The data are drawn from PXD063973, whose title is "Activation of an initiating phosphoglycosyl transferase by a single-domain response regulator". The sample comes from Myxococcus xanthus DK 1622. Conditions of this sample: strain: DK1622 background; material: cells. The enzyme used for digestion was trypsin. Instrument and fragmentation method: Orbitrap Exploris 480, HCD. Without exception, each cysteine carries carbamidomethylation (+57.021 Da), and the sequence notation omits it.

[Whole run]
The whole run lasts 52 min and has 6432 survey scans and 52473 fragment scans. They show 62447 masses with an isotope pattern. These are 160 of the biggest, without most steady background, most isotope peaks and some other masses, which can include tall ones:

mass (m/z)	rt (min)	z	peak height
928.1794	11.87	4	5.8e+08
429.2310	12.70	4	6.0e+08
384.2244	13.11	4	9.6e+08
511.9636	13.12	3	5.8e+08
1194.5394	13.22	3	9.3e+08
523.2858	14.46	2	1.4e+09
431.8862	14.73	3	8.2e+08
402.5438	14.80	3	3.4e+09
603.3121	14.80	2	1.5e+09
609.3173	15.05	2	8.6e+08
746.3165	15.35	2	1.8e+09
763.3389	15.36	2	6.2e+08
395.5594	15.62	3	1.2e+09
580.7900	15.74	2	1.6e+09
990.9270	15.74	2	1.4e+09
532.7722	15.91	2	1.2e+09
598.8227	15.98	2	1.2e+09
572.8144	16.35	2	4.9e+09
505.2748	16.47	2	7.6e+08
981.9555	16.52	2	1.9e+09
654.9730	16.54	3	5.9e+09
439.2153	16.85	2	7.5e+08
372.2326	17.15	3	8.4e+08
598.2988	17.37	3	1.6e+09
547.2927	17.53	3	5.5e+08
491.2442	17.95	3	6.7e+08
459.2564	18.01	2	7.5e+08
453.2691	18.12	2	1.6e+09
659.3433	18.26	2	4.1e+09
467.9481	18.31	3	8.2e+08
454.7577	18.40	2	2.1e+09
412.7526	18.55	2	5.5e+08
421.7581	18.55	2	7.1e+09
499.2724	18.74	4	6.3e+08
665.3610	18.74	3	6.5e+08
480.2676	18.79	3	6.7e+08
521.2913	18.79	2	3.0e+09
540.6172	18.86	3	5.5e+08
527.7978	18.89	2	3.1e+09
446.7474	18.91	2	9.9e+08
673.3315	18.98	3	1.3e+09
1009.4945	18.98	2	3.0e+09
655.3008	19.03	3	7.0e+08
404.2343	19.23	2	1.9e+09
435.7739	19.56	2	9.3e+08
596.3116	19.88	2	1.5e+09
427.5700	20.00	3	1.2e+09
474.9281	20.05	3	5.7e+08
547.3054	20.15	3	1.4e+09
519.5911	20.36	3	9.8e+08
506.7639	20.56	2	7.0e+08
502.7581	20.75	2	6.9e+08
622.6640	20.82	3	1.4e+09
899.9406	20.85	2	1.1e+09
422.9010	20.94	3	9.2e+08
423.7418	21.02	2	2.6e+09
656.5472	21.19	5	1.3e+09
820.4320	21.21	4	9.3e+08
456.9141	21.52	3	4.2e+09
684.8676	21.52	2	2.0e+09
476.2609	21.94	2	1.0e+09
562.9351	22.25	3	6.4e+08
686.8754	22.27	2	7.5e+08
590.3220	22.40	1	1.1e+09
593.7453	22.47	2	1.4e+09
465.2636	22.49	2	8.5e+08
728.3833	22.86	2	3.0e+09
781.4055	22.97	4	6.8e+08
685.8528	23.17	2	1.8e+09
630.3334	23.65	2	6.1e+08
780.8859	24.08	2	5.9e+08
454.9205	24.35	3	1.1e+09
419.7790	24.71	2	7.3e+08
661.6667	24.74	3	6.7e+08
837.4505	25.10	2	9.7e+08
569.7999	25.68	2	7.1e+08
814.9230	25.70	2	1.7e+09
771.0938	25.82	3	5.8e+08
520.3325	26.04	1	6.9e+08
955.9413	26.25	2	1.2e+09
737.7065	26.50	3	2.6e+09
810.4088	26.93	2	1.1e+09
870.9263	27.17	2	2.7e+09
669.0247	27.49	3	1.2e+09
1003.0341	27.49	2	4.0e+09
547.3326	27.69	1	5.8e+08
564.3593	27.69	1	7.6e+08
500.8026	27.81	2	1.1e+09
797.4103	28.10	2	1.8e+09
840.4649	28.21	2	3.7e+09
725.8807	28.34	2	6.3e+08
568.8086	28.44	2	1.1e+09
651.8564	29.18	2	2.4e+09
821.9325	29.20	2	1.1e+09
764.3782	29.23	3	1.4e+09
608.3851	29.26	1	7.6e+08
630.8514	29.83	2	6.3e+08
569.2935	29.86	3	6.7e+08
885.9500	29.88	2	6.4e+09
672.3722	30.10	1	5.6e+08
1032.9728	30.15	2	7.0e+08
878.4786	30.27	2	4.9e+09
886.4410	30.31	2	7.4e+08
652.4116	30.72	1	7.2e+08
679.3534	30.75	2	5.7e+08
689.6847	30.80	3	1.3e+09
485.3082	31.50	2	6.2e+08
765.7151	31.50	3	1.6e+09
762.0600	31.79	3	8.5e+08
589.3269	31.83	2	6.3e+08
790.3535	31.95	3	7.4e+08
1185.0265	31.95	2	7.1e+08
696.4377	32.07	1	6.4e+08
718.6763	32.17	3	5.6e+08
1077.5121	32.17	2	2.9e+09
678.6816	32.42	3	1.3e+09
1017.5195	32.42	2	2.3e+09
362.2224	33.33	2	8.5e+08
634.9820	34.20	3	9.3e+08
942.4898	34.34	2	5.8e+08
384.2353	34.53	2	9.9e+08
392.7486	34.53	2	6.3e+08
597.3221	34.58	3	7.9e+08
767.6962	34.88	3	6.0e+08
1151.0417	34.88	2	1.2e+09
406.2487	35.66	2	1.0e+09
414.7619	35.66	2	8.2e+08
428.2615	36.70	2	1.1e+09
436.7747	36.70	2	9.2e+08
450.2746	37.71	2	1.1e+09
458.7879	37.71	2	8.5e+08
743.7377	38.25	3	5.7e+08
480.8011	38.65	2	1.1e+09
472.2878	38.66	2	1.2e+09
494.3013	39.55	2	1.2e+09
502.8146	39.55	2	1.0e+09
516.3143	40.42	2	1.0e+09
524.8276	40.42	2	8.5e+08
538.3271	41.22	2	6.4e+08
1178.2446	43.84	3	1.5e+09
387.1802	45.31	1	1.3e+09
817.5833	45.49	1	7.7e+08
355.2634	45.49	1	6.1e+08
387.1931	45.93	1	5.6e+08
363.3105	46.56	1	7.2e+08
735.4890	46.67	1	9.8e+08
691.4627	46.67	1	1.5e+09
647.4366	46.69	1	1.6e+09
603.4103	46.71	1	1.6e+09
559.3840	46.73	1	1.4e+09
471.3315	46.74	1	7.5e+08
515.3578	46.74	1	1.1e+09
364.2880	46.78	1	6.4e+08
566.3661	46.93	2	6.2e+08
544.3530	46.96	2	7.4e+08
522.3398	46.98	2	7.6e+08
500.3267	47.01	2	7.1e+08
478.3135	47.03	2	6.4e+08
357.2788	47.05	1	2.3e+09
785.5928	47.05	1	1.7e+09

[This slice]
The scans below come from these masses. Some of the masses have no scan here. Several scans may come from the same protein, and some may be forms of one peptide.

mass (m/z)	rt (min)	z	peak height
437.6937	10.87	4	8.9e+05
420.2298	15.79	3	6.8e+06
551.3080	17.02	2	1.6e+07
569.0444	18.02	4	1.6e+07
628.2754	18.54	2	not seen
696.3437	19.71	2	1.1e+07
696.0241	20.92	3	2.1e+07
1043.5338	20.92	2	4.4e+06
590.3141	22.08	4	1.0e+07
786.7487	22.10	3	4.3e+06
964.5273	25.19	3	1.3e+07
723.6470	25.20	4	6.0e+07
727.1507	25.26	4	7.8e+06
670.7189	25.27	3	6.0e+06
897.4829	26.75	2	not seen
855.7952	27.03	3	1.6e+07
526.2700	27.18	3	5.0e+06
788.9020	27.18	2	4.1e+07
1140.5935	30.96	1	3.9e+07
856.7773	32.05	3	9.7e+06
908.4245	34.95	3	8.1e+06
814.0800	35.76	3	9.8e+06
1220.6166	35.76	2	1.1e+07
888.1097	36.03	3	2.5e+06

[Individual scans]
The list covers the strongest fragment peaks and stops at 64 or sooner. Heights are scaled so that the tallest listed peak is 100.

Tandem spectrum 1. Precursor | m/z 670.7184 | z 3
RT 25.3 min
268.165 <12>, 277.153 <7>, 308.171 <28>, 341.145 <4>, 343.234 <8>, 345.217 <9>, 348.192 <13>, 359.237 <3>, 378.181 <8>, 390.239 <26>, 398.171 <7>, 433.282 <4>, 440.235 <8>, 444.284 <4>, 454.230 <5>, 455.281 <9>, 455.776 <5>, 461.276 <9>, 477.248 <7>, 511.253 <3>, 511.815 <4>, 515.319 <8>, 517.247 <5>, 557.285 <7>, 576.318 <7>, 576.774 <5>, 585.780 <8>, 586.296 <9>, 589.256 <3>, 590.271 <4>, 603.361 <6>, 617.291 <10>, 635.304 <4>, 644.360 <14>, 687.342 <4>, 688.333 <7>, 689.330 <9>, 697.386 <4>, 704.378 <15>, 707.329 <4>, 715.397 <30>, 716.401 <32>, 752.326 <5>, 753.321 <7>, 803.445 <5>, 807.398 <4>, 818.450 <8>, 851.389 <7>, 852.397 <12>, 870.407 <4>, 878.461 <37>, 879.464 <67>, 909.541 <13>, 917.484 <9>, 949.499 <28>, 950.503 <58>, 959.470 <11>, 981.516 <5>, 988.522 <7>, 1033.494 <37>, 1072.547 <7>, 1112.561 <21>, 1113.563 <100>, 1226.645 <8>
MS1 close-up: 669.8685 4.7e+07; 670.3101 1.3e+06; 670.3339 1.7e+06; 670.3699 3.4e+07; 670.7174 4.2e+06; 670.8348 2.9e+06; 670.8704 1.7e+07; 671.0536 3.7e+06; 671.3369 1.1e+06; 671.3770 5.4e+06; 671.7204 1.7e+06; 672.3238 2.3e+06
Candidates, best first:
* IVEKPGTIALANVQVVCAK | 0.90
From: Large ribosomal subunit protein uL24 (rplX, Q1D764)
Peak identities:
704.378 y6
909.541 b9
917.484 y8
455.281 b9^2
378.181 y3
477.248 y4
576.318 y5
988.522 y9
803.445 y7
687.342 y6-NH3
511.815 b10^2

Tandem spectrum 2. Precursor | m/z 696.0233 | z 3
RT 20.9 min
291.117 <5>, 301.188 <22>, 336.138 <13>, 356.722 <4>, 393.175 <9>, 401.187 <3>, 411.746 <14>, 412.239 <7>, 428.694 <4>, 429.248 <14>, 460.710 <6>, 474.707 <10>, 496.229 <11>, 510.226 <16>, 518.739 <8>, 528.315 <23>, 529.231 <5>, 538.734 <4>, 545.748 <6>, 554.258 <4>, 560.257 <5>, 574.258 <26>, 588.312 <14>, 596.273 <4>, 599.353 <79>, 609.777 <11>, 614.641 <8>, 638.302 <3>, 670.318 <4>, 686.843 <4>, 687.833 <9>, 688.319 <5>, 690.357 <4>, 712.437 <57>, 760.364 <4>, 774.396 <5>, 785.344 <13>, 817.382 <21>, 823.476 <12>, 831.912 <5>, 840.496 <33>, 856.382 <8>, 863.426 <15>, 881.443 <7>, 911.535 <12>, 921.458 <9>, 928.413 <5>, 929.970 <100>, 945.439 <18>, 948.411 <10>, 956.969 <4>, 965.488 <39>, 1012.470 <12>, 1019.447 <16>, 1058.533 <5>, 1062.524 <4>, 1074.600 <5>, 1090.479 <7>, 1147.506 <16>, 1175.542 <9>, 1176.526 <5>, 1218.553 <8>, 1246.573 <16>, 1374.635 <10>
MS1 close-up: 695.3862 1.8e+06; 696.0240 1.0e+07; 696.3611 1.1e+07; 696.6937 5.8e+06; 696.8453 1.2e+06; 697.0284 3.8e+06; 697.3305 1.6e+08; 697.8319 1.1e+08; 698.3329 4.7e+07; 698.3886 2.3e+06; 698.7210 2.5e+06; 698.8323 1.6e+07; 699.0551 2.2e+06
Candidates, best first:
* GVAPVDRSDDYAQIAVQGPK | 0.99
From: Aminomethyltransferase (gcvT, Q1D7X4)
Peak identities:
929.970 y17^2
599.353 y6
712.437 y7
965.488 y18^2
840.496 y8
528.315 y5
301.188 y3
1246.573 b12
429.248 y4
1012.470 b10
911.535 y9
823.476 y8-NH3
1374.635 b13
921.458 y17-NH3^2
1175.542 b11
687.833 y13-NH3^2
412.239 y8-NH3^2
881.443 y16^2
774.396 y14^2
1074.600 y10
831.912 y15^2
356.722 y7^2
690.357 parent-NH3^3
956.969 y18-NH3^2
670.318 int(PVDRSD)

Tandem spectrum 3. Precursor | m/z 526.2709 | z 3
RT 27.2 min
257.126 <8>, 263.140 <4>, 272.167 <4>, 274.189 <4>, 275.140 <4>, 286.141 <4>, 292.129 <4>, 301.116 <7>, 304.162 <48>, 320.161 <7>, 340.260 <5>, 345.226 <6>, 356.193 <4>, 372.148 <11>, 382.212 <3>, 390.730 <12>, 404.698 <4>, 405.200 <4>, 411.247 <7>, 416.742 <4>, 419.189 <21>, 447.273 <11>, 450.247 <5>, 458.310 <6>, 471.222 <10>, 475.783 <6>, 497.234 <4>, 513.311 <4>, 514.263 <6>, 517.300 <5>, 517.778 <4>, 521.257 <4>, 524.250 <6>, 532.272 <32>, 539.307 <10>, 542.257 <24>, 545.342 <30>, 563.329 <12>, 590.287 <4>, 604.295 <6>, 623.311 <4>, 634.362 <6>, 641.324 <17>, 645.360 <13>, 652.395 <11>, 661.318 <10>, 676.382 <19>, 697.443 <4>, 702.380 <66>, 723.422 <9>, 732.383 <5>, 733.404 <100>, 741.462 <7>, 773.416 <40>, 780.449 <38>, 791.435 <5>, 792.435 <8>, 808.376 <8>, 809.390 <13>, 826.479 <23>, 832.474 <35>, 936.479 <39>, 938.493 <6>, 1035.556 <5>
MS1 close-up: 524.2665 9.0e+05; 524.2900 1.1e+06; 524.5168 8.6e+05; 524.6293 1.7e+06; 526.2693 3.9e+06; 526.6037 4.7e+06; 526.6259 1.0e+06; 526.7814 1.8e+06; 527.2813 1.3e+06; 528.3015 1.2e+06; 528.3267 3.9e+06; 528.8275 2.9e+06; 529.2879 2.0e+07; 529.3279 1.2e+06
Candidates, best first:
* VADGQAVYAGLLDER | 0.99
From: Aminomethyltransferase (gcvT, Q1D7X4)
Peak identities:
702.380 y6
304.162 y2
773.416 y7
936.479 y8
532.272 y4
542.257 b6
419.189 y3
641.324 b7
645.360 y5
471.222 b5
257.126 int(GQA)
301.116 int(DGQ)
514.263 y4-H2O
524.250 b6-H2O
1035.556 y9
356.193 int(GQAV)
292.129 int(YAG)
623.311 b7-H2O
286.141 b3

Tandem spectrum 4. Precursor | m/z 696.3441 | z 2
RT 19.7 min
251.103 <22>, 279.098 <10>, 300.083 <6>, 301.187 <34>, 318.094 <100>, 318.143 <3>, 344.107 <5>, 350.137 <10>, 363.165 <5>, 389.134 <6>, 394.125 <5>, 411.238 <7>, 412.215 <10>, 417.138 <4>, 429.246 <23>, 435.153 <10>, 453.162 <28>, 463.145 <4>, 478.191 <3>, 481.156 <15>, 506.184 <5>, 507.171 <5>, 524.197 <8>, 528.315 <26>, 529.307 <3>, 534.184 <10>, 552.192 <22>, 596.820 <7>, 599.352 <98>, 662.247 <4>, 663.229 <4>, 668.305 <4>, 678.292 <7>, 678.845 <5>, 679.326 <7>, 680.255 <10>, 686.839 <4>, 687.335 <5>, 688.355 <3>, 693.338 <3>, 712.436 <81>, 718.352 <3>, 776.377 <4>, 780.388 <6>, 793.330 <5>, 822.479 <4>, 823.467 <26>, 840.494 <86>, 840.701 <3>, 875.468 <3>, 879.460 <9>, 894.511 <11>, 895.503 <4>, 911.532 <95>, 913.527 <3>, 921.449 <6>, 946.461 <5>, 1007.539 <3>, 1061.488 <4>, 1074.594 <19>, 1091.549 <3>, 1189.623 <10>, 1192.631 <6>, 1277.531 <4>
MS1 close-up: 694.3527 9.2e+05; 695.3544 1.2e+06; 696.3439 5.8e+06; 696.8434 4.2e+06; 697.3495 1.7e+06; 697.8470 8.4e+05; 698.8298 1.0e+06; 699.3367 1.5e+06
Against scan 2, the neutral mass is about 694.37 Da lighter. The peaks in common include scan 2's y3, y4, y5, y6, y7, y8, y9 and y10. Moved by the same mass: that scan's b10 to 318.094 (b3 here), b11 to 481.156 (b4 here), b12 to 552.192 (b5 here), b13 to 680.255 (b6 here).
Candidates, best first:
* SDDYAQIAVQGPK | 0.99
From: Aminomethyltransferase (gcvT, Q1D7X4)
Peak identities:
318.094 b3
599.352 y6
911.532 y9
840.494 y8
712.436 y7
301.187 y3
453.162 a4
823.467 y8-NH3
528.315 y5
429.246 y4
251.103 int(DY-CO)
552.192 b5
1074.594 y10
481.156 b4
894.511 y9-NH3
279.098 int(DY)
534.184 b5-H2O
412.215 y4-NH3
680.255 b6
350.137 int(DYA)
1189.623 y11
524.197 a5
411.238 y4-H2O
300.083 b3-H2O
793.330 b7
687.335 parent-H2O^2
363.165 int(YAQ)
394.125 int(DDY)
663.229 b6-NH3
463.145 b4-H2O
662.247 b6-H2O
478.191 int(DYAQ)

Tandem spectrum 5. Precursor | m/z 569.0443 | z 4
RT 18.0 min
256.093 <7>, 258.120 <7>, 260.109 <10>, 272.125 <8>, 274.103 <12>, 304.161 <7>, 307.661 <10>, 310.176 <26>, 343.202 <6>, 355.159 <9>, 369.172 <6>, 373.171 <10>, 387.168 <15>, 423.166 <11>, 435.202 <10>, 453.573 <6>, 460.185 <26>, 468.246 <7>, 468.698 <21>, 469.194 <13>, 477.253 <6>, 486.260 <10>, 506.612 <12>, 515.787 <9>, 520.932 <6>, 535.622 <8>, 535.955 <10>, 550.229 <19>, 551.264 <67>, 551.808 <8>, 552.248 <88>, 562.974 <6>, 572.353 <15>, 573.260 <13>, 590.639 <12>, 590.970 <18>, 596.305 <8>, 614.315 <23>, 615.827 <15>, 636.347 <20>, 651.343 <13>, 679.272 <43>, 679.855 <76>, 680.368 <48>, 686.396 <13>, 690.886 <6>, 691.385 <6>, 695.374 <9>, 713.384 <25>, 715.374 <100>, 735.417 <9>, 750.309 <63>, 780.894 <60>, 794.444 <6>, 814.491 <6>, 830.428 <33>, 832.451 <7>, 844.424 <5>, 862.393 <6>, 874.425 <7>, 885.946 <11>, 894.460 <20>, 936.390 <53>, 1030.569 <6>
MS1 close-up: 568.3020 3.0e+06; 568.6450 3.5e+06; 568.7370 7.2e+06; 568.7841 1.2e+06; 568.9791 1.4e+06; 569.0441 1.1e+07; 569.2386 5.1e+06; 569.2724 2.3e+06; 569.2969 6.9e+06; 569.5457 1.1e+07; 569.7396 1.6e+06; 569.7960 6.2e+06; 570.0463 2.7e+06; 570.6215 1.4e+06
Candidates, best first:
* VGDTIQVMAGAEASEKNPATKR | 0.99
From: Large ribosomal subunit protein uL24 (rplX, Q1D764)
Peak identities:
715.374 y14^2
679.855 y13^2
780.894 y15^2
830.428 y16^2
713.384 b7
614.315 b6
894.460 y17^2
572.353 y5
615.827 y11^2
686.396 y6
651.343 y12^2
274.103 int(GDT)
885.946 y17-NH3^2
486.260 b5
373.171 b4
260.109 int(MAG)
515.787 y9^2
695.374 b7-H2O
355.159 b4-H2O
596.305 b6-H2O
272.125 b3
468.246 b5-H2O
256.093 int(GDT-H2O)
1030.569 y9
814.491 y7
477.253 y14^3
520.932 y15^3
453.573 y13^3
844.424 b8
Likely interfering peptide: AEWAEDMER (2+), giving y2 304.161, b3 387.168, y3 435.202, y4 550.229, y5 679.272, y6 750.309, y7 936.390

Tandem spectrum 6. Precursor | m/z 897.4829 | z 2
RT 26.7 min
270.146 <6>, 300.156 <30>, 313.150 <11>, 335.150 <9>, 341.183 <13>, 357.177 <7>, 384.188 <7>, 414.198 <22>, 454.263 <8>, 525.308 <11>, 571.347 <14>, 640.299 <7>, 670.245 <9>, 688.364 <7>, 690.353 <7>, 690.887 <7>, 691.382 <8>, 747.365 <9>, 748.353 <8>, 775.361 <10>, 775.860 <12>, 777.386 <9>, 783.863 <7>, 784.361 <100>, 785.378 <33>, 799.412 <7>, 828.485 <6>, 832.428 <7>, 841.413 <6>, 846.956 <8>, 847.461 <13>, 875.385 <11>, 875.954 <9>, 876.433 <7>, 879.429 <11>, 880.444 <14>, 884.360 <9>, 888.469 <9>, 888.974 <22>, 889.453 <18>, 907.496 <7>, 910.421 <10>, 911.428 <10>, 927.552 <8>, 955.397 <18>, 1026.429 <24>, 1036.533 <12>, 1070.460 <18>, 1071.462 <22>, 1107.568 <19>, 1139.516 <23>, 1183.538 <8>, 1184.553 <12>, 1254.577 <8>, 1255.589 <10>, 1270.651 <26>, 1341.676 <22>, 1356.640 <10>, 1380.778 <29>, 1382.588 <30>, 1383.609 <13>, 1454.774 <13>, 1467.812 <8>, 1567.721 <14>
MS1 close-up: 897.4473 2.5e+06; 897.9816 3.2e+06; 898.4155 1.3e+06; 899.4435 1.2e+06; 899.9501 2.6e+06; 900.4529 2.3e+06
Candidates, best first:
* TPQSPEGGIVEKPGTIAL | 0.85
From: Large ribosomal subunit protein uL24 (rplX, Q1D764)
Peak identities:
1380.778 y14
414.198 b4
888.974 parent-NH3^2
571.347 y6
847.461 y17^2+i
1467.812 y15
927.552 y9
846.956 y17^2
690.887 y14^2
640.299 b6
828.485 y8

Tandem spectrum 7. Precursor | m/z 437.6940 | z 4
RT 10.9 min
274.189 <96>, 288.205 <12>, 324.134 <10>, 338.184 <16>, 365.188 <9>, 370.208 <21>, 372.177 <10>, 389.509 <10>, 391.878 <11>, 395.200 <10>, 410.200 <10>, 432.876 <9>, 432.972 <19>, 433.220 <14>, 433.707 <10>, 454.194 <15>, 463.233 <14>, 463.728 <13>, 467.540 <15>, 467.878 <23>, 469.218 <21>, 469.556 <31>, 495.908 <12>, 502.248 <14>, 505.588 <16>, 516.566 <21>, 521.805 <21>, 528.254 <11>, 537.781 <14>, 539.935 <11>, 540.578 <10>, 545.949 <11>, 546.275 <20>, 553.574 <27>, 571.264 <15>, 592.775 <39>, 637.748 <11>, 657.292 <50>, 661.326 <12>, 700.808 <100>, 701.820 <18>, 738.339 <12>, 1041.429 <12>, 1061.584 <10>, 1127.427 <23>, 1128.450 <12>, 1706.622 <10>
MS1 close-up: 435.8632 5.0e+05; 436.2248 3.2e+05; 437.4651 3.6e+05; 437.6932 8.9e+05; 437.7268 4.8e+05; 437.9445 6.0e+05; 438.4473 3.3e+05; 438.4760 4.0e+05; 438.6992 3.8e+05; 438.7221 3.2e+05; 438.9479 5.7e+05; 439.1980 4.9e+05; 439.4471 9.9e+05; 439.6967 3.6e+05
Candidates, best first:
* AEFSEEEHREDDVR | 0.99
From: DNA 3'-5' helicase (MXAN_3472, Q1D6Q4)
Peak identities:
700.808 y11^2
274.189 y2
657.292 y10^2
592.775 y9^2
467.878 y11^3+i
516.566 y12^3
467.540 y11^3
463.728 y7^2
528.254 y8^2
395.200 y6^2

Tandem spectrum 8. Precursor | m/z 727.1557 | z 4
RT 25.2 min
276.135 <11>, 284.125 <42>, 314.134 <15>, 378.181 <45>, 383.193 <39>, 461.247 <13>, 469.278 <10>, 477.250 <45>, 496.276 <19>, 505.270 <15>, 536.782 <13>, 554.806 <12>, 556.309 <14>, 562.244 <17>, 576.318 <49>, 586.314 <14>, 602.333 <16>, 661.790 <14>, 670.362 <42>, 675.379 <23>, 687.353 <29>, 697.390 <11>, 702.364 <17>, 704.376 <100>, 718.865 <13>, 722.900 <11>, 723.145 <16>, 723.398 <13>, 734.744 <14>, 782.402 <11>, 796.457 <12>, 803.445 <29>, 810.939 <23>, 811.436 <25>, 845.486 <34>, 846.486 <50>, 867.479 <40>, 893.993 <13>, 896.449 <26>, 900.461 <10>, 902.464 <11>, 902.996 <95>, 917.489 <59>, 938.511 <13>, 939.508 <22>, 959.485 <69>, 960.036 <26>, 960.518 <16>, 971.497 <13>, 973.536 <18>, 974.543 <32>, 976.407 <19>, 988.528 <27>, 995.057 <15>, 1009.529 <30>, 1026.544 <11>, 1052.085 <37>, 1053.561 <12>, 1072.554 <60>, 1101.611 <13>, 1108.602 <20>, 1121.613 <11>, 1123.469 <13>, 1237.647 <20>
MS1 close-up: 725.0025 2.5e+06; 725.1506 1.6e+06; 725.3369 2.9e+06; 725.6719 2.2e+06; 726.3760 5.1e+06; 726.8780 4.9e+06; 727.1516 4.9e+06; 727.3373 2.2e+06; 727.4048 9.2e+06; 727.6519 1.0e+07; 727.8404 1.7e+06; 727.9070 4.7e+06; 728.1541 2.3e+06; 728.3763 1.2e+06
Against scan 1, this peptide measures about 895.46 Da heavier. The two peak together, so the shorter may have broken off the longer in the ion source. Shared peaks include that scan's y3, y4, y5, y6, y7, y8 and y9. Shifted by that mass, divided by the ion's charge: scan 1's b9^2 to 902.996 (b18^2 here).
Candidates, best first:
* K[Methyl]TPQSPEGGIVEKPGTIALANVQVVCAK | 0.85
From: Large ribosomal subunit protein uL24 (rplX, Q1D764)
Peak identities:
704.376 y6
902.996 b18^2
917.489 y8
576.318 y5
378.181 y3
477.250 y4
284.125 int(PEG)
867.479 b17^2
383.193 b7-NH3^2
1052.085 b21^2
1009.529 b10
687.353 y6-NH3
803.445 y7
988.528 y9
896.449 b9
811.436 b16^2+i
810.939 b16^2
1108.602 b11
1237.647 b12
723.145 parent-NH3^4+i
602.333 b18^3
995.057 b20^2
314.134 int(SPE)
505.270 b10^2
556.309 b5
734.744 b22^3
723.398 parent-NH3^4+2i
971.497 y9-NH3
1101.611 y10
893.993 b18-H2O^2
554.806 b11^2
782.402 b7
722.900 parent-NH3^4
900.461 y8-NH3
469.278 b4

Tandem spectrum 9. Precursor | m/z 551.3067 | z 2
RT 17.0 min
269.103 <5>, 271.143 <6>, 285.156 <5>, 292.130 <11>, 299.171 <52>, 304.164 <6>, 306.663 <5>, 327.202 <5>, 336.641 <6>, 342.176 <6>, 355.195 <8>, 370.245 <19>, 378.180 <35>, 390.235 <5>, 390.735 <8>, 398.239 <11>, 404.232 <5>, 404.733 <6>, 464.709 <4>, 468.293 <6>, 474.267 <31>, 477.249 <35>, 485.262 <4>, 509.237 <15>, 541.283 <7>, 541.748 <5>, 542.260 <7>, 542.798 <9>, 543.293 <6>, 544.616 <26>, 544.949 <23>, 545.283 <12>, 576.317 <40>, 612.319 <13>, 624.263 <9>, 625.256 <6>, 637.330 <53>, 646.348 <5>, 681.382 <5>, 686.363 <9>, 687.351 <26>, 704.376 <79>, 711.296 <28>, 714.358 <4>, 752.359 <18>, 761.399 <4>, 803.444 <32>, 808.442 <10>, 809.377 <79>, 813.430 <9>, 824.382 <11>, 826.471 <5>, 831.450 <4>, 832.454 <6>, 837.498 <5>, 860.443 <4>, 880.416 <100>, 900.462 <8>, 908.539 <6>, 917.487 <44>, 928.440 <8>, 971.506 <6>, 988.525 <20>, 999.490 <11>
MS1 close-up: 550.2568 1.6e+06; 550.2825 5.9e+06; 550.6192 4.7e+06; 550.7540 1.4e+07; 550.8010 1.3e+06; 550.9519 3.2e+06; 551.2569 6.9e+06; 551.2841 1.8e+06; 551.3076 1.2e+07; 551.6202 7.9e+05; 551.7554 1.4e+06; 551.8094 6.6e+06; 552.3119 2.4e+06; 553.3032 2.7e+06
Against scan 1, this peptide measures about 908.53 Da lighter. Recurring here: scan 1's y3, y4, y5, y6, y7, y8 and y9.
Candidates, best first:
* LANVQVVCAK | 0.99
From: Large ribosomal subunit protein uL24 (rplX, Q1D764)
Peak identities:
704.376 y6
299.171 b3
917.487 y8
576.317 y5
477.249 y4
378.180 y3
803.444 y7
687.351 y6-NH3
988.525 y9
370.245 a4
398.239 b4
542.798 parent-NH3^2
900.462 y8-NH3
342.176 int(NVQ)
971.506 y9-NH3
285.156 int(ANV)
327.202 int(VQV)

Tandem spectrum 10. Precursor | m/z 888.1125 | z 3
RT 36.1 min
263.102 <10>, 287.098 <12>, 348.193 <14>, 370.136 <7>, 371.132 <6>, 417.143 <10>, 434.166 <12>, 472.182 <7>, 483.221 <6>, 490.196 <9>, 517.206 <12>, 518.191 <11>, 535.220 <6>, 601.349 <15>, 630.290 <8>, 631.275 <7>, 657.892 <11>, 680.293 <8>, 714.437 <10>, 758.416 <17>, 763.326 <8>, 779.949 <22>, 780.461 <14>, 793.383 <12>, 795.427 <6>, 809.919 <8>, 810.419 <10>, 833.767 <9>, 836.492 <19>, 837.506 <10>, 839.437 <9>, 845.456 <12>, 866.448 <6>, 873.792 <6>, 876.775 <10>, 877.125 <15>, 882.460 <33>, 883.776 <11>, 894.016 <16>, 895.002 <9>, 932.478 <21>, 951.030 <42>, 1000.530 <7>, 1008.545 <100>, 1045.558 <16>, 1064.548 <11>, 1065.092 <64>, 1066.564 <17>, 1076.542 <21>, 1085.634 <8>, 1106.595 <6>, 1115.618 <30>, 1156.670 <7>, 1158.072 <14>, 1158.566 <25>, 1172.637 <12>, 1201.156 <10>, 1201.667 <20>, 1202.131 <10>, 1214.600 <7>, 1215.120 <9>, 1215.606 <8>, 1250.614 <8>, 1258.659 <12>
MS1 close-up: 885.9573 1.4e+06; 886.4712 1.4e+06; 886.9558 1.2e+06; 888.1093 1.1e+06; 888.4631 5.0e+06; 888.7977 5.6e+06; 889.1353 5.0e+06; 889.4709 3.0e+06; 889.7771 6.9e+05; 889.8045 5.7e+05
Candidates, best first:
* YALYGNDIDDQHTALEAGLGWIVK | 0.60
From: Aminomethyltransferase (gcvT, Q1D7X4), if the peptide is right
Peak identities:
1158.566 y21^2+i
1076.542 y20^2
1158.072 y21^2
348.193 b3
810.419 y15-H2O^2
1085.634 y10
1214.600 y22^2
1156.670 y11

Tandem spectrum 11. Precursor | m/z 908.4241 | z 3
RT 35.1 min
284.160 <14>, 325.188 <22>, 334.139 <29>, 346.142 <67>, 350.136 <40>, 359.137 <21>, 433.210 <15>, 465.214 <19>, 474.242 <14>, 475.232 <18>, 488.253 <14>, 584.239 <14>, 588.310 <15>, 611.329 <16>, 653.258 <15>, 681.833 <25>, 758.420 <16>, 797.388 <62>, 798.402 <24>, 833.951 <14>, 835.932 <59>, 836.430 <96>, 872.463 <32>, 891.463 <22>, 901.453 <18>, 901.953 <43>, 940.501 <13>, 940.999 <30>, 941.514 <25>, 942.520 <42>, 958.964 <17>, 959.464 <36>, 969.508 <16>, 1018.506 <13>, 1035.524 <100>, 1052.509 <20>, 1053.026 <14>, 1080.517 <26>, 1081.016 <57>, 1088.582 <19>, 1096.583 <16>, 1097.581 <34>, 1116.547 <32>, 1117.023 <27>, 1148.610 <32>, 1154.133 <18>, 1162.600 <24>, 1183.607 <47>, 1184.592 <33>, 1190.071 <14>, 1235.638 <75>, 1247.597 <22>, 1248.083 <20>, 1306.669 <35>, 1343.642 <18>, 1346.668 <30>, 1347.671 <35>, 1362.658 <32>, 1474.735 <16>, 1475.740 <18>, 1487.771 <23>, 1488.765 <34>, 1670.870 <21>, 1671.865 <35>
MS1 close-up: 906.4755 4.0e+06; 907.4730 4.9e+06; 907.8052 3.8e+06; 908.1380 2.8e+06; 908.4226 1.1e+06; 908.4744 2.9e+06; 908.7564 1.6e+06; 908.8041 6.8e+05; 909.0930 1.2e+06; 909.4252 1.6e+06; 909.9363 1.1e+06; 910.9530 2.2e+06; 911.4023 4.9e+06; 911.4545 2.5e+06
Candidates, best first:
* MVDFAGWDMPVQYSSVIGEHEAVR | 0.90
From: Aminomethyltransferase (gcvT, Q1D7X4)
Peak identities:
836.430 y15^2+i
346.142 b3
797.388 y7
835.932 y15^2
1081.016 y19^2+i
1183.607 y11
959.464 y17^2+i
1347.671 y12+i
1671.865 y15+i
1346.668 y12
334.139 int(DFA)
1080.517 y19^2
325.188 int(PVQ)
359.137 int(GWD)
1670.870 y15
1475.740 y13+i
901.453 y16^2
958.964 y17^2
611.329 y5
1474.735 y13
1096.583 y10
433.210 int(VDFA)
488.253 int(PVQY)

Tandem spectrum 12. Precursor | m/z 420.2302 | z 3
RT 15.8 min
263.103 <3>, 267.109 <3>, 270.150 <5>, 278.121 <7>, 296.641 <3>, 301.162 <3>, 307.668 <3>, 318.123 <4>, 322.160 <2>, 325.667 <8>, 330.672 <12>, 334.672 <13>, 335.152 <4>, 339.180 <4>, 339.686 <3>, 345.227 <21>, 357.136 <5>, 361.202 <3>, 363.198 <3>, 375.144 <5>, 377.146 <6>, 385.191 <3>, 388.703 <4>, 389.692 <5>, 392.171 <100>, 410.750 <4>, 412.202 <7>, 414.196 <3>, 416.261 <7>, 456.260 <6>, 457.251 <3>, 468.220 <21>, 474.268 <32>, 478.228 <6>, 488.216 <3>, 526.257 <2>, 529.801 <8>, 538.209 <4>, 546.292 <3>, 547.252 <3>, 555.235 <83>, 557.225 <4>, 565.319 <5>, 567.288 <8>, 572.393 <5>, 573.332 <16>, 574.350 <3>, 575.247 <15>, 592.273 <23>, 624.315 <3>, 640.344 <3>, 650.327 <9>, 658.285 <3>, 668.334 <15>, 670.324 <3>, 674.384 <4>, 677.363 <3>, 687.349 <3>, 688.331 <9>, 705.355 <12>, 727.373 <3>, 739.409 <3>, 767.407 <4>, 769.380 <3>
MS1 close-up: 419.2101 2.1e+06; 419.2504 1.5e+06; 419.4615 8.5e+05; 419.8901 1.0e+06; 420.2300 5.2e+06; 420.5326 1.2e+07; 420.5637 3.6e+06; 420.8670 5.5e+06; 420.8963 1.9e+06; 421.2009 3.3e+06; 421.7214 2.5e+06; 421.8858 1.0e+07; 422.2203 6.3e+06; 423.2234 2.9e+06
Candidates, best first:
* EAERVTVEGLR | 0.99
From: Large ribosomal subunit protein uL24 (rplX, Q1D764)
Peak identities:
474.268 y4
345.227 y3
468.220 b4-H2O
573.332 y5
668.334 b6-H2O
334.672 b6-H2O^2
567.288 b5-H2O
529.801 y9^2
456.260 y4-H2O
565.319 y10^2
767.407 b7-H2O
674.384 y6

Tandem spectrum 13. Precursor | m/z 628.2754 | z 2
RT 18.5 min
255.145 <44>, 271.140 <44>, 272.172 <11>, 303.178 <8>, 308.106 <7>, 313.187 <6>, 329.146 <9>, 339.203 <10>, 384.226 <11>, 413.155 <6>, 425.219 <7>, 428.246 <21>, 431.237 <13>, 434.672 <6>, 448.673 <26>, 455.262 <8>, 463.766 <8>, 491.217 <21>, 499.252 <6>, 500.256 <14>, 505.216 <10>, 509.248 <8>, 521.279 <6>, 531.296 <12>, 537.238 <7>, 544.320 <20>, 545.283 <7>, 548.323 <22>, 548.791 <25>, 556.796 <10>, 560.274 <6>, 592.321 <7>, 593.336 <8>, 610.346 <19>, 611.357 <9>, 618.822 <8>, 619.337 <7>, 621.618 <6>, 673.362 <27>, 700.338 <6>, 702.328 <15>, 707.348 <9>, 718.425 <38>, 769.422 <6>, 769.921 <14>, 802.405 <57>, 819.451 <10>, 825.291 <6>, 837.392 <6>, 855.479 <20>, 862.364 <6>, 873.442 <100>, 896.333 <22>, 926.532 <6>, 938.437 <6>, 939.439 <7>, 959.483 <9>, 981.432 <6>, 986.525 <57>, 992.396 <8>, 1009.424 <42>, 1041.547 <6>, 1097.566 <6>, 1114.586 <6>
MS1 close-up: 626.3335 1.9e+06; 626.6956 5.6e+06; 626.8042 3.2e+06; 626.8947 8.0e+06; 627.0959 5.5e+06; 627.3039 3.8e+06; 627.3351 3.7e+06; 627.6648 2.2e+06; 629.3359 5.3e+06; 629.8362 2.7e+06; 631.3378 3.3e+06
Candidates, best first:
* FCKNCDALID | 0.90
From: Large ribosomal subunit protein uL24 (rplX, Q1D764)
Peak identities:
1009.424 b8
448.673 b7^2
896.333 b7
505.216 b8^2
992.396 b8-NH3
308.106 b2
981.432 a8
413.155 b6^2
Likely interfering peptide: AAADAHGLPLYR (2+), giving b4 329.146, b6 537.238, y4 548.323, b8 707.348, y6 718.425, y7 855.479, y9 1041.547

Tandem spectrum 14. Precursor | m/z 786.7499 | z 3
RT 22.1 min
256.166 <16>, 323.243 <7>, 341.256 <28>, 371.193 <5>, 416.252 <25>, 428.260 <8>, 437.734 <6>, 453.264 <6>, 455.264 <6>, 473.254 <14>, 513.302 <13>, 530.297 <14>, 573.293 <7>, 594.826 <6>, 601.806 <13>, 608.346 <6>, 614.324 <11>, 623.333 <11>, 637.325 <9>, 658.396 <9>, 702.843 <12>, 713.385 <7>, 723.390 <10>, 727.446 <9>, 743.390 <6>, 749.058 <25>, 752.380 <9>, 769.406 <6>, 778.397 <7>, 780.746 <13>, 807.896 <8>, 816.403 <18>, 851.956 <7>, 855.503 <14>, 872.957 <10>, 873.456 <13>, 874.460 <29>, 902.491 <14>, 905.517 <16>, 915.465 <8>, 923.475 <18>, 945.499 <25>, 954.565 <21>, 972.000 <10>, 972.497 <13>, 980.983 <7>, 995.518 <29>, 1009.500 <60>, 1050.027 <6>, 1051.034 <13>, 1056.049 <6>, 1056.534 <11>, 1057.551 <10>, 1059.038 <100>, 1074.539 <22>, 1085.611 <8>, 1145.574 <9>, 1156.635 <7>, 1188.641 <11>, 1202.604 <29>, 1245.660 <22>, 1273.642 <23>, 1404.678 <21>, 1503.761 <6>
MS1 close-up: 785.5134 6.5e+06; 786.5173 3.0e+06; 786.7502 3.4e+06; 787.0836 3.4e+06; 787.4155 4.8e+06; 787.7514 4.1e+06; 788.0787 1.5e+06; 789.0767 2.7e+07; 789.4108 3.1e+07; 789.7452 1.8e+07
Candidates, best first:
* LKVGDTIQVMAGAEASEKNPATK | 0.99
From: Large ribosomal subunit protein uL24 (rplX, Q1D764)
Peak identities:
1059.038 y21^2
1009.500 y20^2
1202.604 y12
874.460 y8
341.256 b3
945.499 y9
749.058 y22^3
416.252 y4
1273.642 y13
1074.539 y10
954.565 b9
1404.678 y14
816.403 y16^2
923.475 y18^2
473.254 y9^2
530.297 y5
855.503 b8
972.497 b19^2+i
780.746 parent-H2O^3
513.302 b5
873.456 y17^2+i
601.806 y12^2
702.843 y14^2
1056.534 y10-H2O
872.957 y17^2
972.000 b19^2
752.380 y15^2
658.396 y6
1145.574 y11
727.446 b7
637.325 y13^2
1085.611 b10
807.896 y16-NH3^2
980.983 y19^2
573.293 y11^2
323.243 b3-H2O
1156.635 b11
1503.761 y15
769.406 y7-H2O
1050.027 y21-H2O^2
437.734 y8^2
1056.049 b21^2

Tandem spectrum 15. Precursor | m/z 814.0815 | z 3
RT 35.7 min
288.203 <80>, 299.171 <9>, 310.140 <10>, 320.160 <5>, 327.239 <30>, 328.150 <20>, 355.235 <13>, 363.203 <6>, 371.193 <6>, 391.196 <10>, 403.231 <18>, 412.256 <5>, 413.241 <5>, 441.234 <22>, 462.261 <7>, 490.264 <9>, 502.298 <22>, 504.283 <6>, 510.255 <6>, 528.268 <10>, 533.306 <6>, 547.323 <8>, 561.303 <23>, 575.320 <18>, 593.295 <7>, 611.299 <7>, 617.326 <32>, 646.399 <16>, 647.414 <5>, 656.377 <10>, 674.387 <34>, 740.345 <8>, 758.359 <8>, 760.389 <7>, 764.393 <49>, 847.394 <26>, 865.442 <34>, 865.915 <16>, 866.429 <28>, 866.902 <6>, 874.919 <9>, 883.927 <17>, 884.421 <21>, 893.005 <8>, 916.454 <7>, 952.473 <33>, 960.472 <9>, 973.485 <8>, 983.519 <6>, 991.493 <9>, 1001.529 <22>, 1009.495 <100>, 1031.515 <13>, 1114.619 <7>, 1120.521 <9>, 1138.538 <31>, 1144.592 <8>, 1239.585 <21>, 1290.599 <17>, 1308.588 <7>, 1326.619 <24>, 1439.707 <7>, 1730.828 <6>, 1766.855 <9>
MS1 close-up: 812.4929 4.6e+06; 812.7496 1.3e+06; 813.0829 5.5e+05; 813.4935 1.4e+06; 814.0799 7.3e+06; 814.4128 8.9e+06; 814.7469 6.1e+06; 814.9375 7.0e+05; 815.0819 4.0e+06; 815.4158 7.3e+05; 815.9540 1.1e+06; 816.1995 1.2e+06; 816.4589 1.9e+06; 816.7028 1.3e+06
Candidates, best first:
* AIGIGYVPTELSTEGSTFDVDIR | 0.99
From: Aminomethyltransferase (gcvT, Q1D7X4)
Peak identities:
1009.495 y9
288.203 y2
764.393 y6
865.442 y7
674.387 b7
952.473 y8
617.326 y5
1138.538 y10
327.239 a4
1326.619 y12
441.234 int(PTEL)
1001.529 b10
502.298 y4
884.421 y16^2+i
1239.585 y11
328.150 int(PTE)
575.320 b6
403.231 y3
883.927 y16^2
355.235 b4
310.140 int(PTE-H2O)
391.196 int(GIGY)
656.377 b7-H2O
528.268 int(PTELS)
874.919 y16-H2O^2
1766.855 y16
1120.521 y10-H2O
991.493 y9-H2O
547.323 a6
1114.619 b11
1439.707 y13
983.519 b10-H2O
320.160 int(GYV)
412.256 b5
Likely interfering peptide: EQLLLALPMNAVCR (2+), giving b3 371.193, y7 847.394, y8 960.472, y9 1031.515, y10 1144.592

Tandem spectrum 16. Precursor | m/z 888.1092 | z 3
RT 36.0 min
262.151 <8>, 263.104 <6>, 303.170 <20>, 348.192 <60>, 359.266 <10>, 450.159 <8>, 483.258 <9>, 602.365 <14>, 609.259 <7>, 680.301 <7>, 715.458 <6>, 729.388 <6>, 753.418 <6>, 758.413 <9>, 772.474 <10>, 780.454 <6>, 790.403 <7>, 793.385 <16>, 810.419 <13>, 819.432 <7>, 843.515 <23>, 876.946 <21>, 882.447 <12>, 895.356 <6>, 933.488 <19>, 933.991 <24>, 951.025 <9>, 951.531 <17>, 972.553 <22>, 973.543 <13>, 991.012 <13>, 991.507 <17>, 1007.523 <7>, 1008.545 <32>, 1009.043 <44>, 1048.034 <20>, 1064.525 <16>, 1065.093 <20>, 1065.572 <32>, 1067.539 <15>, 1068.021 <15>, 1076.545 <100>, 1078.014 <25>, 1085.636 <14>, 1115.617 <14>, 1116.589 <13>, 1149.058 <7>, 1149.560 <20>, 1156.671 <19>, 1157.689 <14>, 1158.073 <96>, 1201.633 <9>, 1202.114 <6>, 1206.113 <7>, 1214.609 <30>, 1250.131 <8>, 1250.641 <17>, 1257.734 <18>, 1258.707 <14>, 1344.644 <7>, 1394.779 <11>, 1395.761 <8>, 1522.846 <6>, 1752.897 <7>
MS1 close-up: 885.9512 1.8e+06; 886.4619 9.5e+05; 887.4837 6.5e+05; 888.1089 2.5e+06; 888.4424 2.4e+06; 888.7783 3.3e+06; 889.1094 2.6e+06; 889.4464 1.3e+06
Candidates, best first:
* YALYGNDIDDQHTALEAGLGWIVK | 0.99
From: Aminomethyltransferase (gcvT, Q1D7X4)
Peak identities:
1076.545 y20^2
1158.073 y21^2
348.192 b3
1214.609 y22^2
933.991 y17^2+i
843.515 y8
972.553 y9
876.946 y16^2
1048.034 y19^2
1149.560 y21-NH3^2
933.488 y17^2
1156.671 y11
1257.734 y12
991.507 y18^2+i
1250.641 y23^2+i
1068.021 y20-NH3^2
1067.539 y20-H2O^2
1085.636 y10
602.365 y5
810.419 y15-H2O^2
991.012 y18^2
882.447 parent-NH3^3
1394.779 y13
772.474 y7
359.266 y3
1250.131 y23^2
1206.113 y22-NH3^2
1752.897 y16
1149.058 y21-H2O^2
819.432 y15^2
753.418 y14-NH3^2
715.458 y6
1522.846 y14

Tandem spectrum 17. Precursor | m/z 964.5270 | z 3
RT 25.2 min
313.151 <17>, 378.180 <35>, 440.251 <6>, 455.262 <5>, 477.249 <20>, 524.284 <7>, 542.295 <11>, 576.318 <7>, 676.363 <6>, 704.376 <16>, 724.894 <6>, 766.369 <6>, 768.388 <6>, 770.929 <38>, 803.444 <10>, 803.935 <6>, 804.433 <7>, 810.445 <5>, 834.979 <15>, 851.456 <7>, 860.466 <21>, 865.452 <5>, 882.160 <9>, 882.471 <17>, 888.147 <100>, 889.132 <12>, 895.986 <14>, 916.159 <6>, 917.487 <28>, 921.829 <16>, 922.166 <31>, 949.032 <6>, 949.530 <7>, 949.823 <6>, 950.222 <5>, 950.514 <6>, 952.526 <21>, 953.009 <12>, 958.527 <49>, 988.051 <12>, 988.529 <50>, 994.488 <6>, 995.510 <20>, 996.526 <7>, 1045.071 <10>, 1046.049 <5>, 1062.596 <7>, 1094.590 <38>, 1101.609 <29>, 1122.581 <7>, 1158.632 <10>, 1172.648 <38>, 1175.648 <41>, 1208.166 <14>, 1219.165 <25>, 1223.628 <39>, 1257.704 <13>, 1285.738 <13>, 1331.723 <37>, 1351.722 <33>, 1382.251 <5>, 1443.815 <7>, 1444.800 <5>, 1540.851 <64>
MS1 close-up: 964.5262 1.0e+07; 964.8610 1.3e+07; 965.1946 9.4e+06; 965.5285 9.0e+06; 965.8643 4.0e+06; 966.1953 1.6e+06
Relative to scan 8, the neutral mass is about 14.03 Da lighter. Recurring here: that scan's y3, y4, y5, y6, y7, y8, y9 and y10. Shifted by that mass, divided by the ion's charge: scan 8's b10 to 995.510, b11 to 1094.590, b12 to 1223.628, b16^2 to 803.935, b17^2 to 860.466.
Candidates, best first:
* KTPQSPEGGIVEKPGTIALANVQVVCAK | 0.99
From: Large ribosomal subunit protein uL24 (rplX, Q1D764)
Peak identities:
888.147 y26^3
1540.851 y15
988.529 y9
958.527 parent-H2O^3
1175.648 y23^2
1223.628 b12
770.929 y15^2
1094.590 b11
1172.648 y11
1331.723 y26^2
378.180 y3
1351.722 b13
922.166 y27^3+i
1101.609 y10
917.487 y8
1219.165 y24^2
952.526 b19^2
860.466 b17^2
477.249 y4
995.510 b10
313.151 int(PQS)
704.376 y6
921.829 y27^3
834.979 y16^2
895.986 b18^2
1208.166 b24^2
1285.738 y12
1257.704 b25^2
988.051 b20^2
542.295 b5
803.444 y7
1158.632 b23^2
1045.071 b21^2
949.530 y18^2+i
524.284 b5-H2O
804.433 b16^2+i
851.456 b17-H2O^2
576.318 y5
1062.596 y21^2
1443.815 y14
768.388 b7
724.894 b14^2
676.363 b13^2
949.032 y18^2
440.251 int(PGTIA)
803.935 b16^2
455.262 b4
1382.251 y27^2

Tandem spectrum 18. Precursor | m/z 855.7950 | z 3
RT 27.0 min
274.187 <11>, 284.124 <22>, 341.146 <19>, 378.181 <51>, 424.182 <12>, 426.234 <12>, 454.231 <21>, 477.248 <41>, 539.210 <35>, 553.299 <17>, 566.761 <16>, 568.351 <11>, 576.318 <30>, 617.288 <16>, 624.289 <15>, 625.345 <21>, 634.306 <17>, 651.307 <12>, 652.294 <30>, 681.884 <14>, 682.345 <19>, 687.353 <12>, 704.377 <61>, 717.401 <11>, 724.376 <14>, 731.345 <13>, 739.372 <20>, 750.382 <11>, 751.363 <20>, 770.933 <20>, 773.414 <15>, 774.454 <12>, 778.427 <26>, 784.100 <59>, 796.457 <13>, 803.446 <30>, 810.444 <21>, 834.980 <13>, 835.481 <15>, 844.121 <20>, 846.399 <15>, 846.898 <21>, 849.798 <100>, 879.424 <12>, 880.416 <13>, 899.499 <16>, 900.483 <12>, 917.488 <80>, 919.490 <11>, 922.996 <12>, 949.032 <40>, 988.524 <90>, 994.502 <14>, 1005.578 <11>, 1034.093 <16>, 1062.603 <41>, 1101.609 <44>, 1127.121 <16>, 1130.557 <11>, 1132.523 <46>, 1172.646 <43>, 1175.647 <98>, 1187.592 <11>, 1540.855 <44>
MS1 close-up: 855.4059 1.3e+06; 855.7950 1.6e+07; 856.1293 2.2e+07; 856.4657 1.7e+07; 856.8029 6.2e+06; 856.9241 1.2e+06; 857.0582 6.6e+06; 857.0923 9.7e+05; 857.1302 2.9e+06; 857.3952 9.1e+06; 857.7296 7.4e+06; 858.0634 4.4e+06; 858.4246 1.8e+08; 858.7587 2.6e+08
Against scan 17, this peptide measures about 326.20 Da lighter. Recurring here: that scan's y10, y11, y15, y15^2, y16^2, y18^2, y21^2 and y23^2.
Candidates, best first:
* QSPEGGIVEKPGTIALANVQVVCAK | 0.99
From: Large ribosomal subunit protein uL24 (rplX, Q1D764)
Peak identities:
849.798 parent-H2O^3
1175.647 y23^2
988.524 y9
917.488 y8
704.377 y6
784.100 y23^3
378.181 y3
1101.609 y10
1540.855 y15
1172.646 y11
477.248 y4
1062.603 y21^2
949.032 y18^2
539.210 b6-NH3
576.318 y5
803.446 y7
652.294 b7-NH3
284.124 int(PEG)
454.231 int(PEGGI)
751.363 b8-NH3
770.933 y15^2
341.146 int(PEGG)
553.299 int(PEGGIV)
899.499 y17^2
1127.121 y22^2
1034.093 y20^2
835.481 y16^2+i
724.376 b15-NH3^2
834.980 y16^2
687.353 y6-NH3
879.424 b9-H2O
424.182 b4-H2O
651.307 b7-H2O
922.996 b19-NH3^2
1005.578 y19^2
750.382 b8-H2O

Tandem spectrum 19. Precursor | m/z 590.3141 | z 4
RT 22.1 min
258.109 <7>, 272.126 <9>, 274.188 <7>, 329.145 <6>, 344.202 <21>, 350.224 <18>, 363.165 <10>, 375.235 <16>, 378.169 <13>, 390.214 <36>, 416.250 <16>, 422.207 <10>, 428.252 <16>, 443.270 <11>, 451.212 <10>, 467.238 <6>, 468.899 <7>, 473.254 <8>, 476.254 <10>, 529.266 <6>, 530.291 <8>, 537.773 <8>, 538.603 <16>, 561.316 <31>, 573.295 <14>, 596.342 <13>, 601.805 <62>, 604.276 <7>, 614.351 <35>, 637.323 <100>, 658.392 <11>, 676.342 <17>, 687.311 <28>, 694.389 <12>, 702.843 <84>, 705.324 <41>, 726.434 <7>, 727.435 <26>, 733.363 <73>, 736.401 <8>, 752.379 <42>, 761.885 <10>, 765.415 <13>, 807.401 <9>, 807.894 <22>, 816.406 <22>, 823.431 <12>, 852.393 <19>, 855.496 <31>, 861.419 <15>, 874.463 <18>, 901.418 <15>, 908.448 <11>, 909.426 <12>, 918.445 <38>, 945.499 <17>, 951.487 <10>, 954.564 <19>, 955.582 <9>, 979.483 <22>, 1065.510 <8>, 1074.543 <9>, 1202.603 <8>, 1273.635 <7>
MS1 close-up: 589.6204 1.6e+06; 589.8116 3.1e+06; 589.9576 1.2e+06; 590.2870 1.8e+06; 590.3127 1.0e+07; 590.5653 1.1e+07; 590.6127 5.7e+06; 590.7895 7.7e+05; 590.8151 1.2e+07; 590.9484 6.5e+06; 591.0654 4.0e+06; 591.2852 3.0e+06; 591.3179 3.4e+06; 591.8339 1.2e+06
The same neutral mass as scan 14, in a different charge state and at about the same time. The peaks in common include scan 14's y11^2, y12, y12^2, y13, y13^2, y14^2, y15^2 and y16^2.
Candidates, best first:
* LKVGDTIQVMAGAEASEKNPATK | 0.99
From: Large ribosomal subunit protein uL24 (rplX, Q1D764)
Peak identities:
637.323 y13^2
702.843 y14^2
601.805 y12^2
752.379 y15^2
614.351 b6
855.496 b8
727.435 b7
816.406 y16^2
807.894 y16-NH3^2
954.564 b9
874.463 y8
945.499 y9
416.250 y4
428.252 b8^2
573.295 y11^2
596.342 b6-H2O
658.392 y6
1074.543 y10
807.401 y16-H2O^2
272.126 int(VGD)
530.291 y5
1202.603 y12
473.254 y9^2
537.773 y10^2
258.109 int(GAE)
468.899 y14^3
1273.635 y13
329.145 int(AGAE)
529.266 y10-NH3^2
Likely interfering peptide: KQMDTTFGQGDWTVR (3+), giving y2 274.188, y3 375.235, y4 561.316, b5 604.276, y5 676.342, b6 705.324, y6 733.363, b7 852.393, y7 861.419, y8 918.445, y9 1065.510

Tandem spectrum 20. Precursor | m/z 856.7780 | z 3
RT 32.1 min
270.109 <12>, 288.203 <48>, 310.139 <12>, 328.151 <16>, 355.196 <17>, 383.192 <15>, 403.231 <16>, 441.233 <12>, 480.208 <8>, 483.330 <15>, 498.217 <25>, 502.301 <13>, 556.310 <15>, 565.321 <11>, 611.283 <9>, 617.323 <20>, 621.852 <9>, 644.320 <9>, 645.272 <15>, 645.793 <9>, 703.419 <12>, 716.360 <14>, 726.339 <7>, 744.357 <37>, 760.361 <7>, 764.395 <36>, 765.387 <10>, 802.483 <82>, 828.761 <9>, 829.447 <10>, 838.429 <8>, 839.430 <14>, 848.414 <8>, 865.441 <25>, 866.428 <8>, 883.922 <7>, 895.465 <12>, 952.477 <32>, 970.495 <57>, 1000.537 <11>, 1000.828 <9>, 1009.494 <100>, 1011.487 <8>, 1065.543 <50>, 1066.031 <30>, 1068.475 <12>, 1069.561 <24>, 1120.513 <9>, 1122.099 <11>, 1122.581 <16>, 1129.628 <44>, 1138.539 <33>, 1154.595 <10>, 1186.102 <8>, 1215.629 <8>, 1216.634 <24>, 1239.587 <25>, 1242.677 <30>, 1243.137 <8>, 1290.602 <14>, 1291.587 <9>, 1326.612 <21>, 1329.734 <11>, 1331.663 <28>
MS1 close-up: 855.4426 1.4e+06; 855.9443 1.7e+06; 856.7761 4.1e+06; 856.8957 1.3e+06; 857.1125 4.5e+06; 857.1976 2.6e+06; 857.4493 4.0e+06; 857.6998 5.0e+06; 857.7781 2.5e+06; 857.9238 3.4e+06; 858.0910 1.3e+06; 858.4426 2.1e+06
Compared with scan 15, the neutral mass is about 128.09 Da heavier. Recurring here: scan 15's y6, y7, y8, y9, y10, y11, y12 and y16^2. Moved by the same mass: that scan's b4 to 483.330 (b5 here), b6 to 703.419 (b7 here), b7 to 802.483 (b8 here), b10 to 1129.628 (b11 here).
Candidates, best first:
* KAIGIGYVPTELSTEGSTFDVDIR | 0.99
From: Aminomethyltransferase (gcvT, Q1D7X4)
Peak identities:
1009.494 y9
802.483 b8
288.203 y2
1129.628 b11
764.395 y6
1138.539 y10
952.477 y8
865.441 y7
1239.587 y11
1326.612 y12
617.323 y5
328.151 int(PTE)
403.231 y3
556.310 b11-H2O^2
483.330 b5
502.301 y4
703.419 b7
310.139 int(PTE-H2O)
441.233 int(PTEL)
1329.734 b13
565.321 b11^2
611.283 y11-H2O^2
1120.513 y10-H2O
621.852 b12^2
848.414 y7-NH3
883.922 y16^2

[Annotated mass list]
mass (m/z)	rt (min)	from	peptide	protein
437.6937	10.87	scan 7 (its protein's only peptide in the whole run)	AEFSEEEHREDDVR	DNA 3'-5' helicase (Q1D6Q4) (rests on one peptide)
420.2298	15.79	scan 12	EAERVTVEGLR	rplX
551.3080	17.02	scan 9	LANVQVVCAK	rplX
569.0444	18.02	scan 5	VGDTIQVMAGAEASEKNPATKR	rplX
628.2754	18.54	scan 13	FCKNCDALID	rplX
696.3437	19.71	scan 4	SDDYAQIAVQGPK	gcvT
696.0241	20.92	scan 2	GVAPVDRSDDYAQIAVQGPK	gcvT
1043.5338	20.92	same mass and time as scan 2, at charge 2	GVAPVDRSDDYAQIAVQGPK	gcvT
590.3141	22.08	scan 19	LKVGDTIQVMAGAEASEKNPATK	rplX
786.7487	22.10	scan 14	LKVGDTIQVMAGAEASEKNPATK	rplX
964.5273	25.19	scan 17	KTPQSPEGGIVEKPGTIALANVQVVCAK	rplX
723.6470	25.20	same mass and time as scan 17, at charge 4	KTPQSPEGGIVEKPGTIALANVQVVCAK	rplX
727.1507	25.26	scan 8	K[Methyl]TPQSPEGGIVEKPGTIALANVQVVCAK	rplX
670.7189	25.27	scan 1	IVEKPGTIALANVQVVCAK	rplX
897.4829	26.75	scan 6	TPQSPEGGIVEKPGTIAL	rplX
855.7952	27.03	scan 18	QSPEGGIVEKPGTIALANVQVVCAK	rplX
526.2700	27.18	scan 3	VADGQAVYAGLLDER	gcvT
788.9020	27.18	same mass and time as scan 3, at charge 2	VADGQAVYAGLLDER	gcvT
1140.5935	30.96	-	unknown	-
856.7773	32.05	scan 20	KAIGIGYVPTELSTEGSTFDVDIR	gcvT
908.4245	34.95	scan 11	MVDFAGWDMPVQYSSVIGEHEAVR	gcvT
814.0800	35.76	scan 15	AIGIGYVPTELSTEGSTFDVDIR	gcvT
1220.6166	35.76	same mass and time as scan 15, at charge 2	AIGIGYVPTELSTEGSTFDVDIR	gcvT
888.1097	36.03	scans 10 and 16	YALYGNDIDDQHTALEAGLGWIVK	gcvT

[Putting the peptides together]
- Scans 1, 5, 6, 8, 9, 12, 13, 14, 17, 18 and 19: 9 peptides of Large ribosomal subunit protein uL24 (rplX, Q1D764). These scans cover residues 4-27, 36-46, 54-81 and 102-111 of its 111 residues.
- Scans 2, 3, 4, 11, 15, 16 and 20: 7 peptides of Aminomethyltransferase (gcvT, Q1D7X4). These scans cover residues 20-43, 79-93, 132-151, 237-260 and 322-345 of its 362 residues. Scan 10 may belong here too.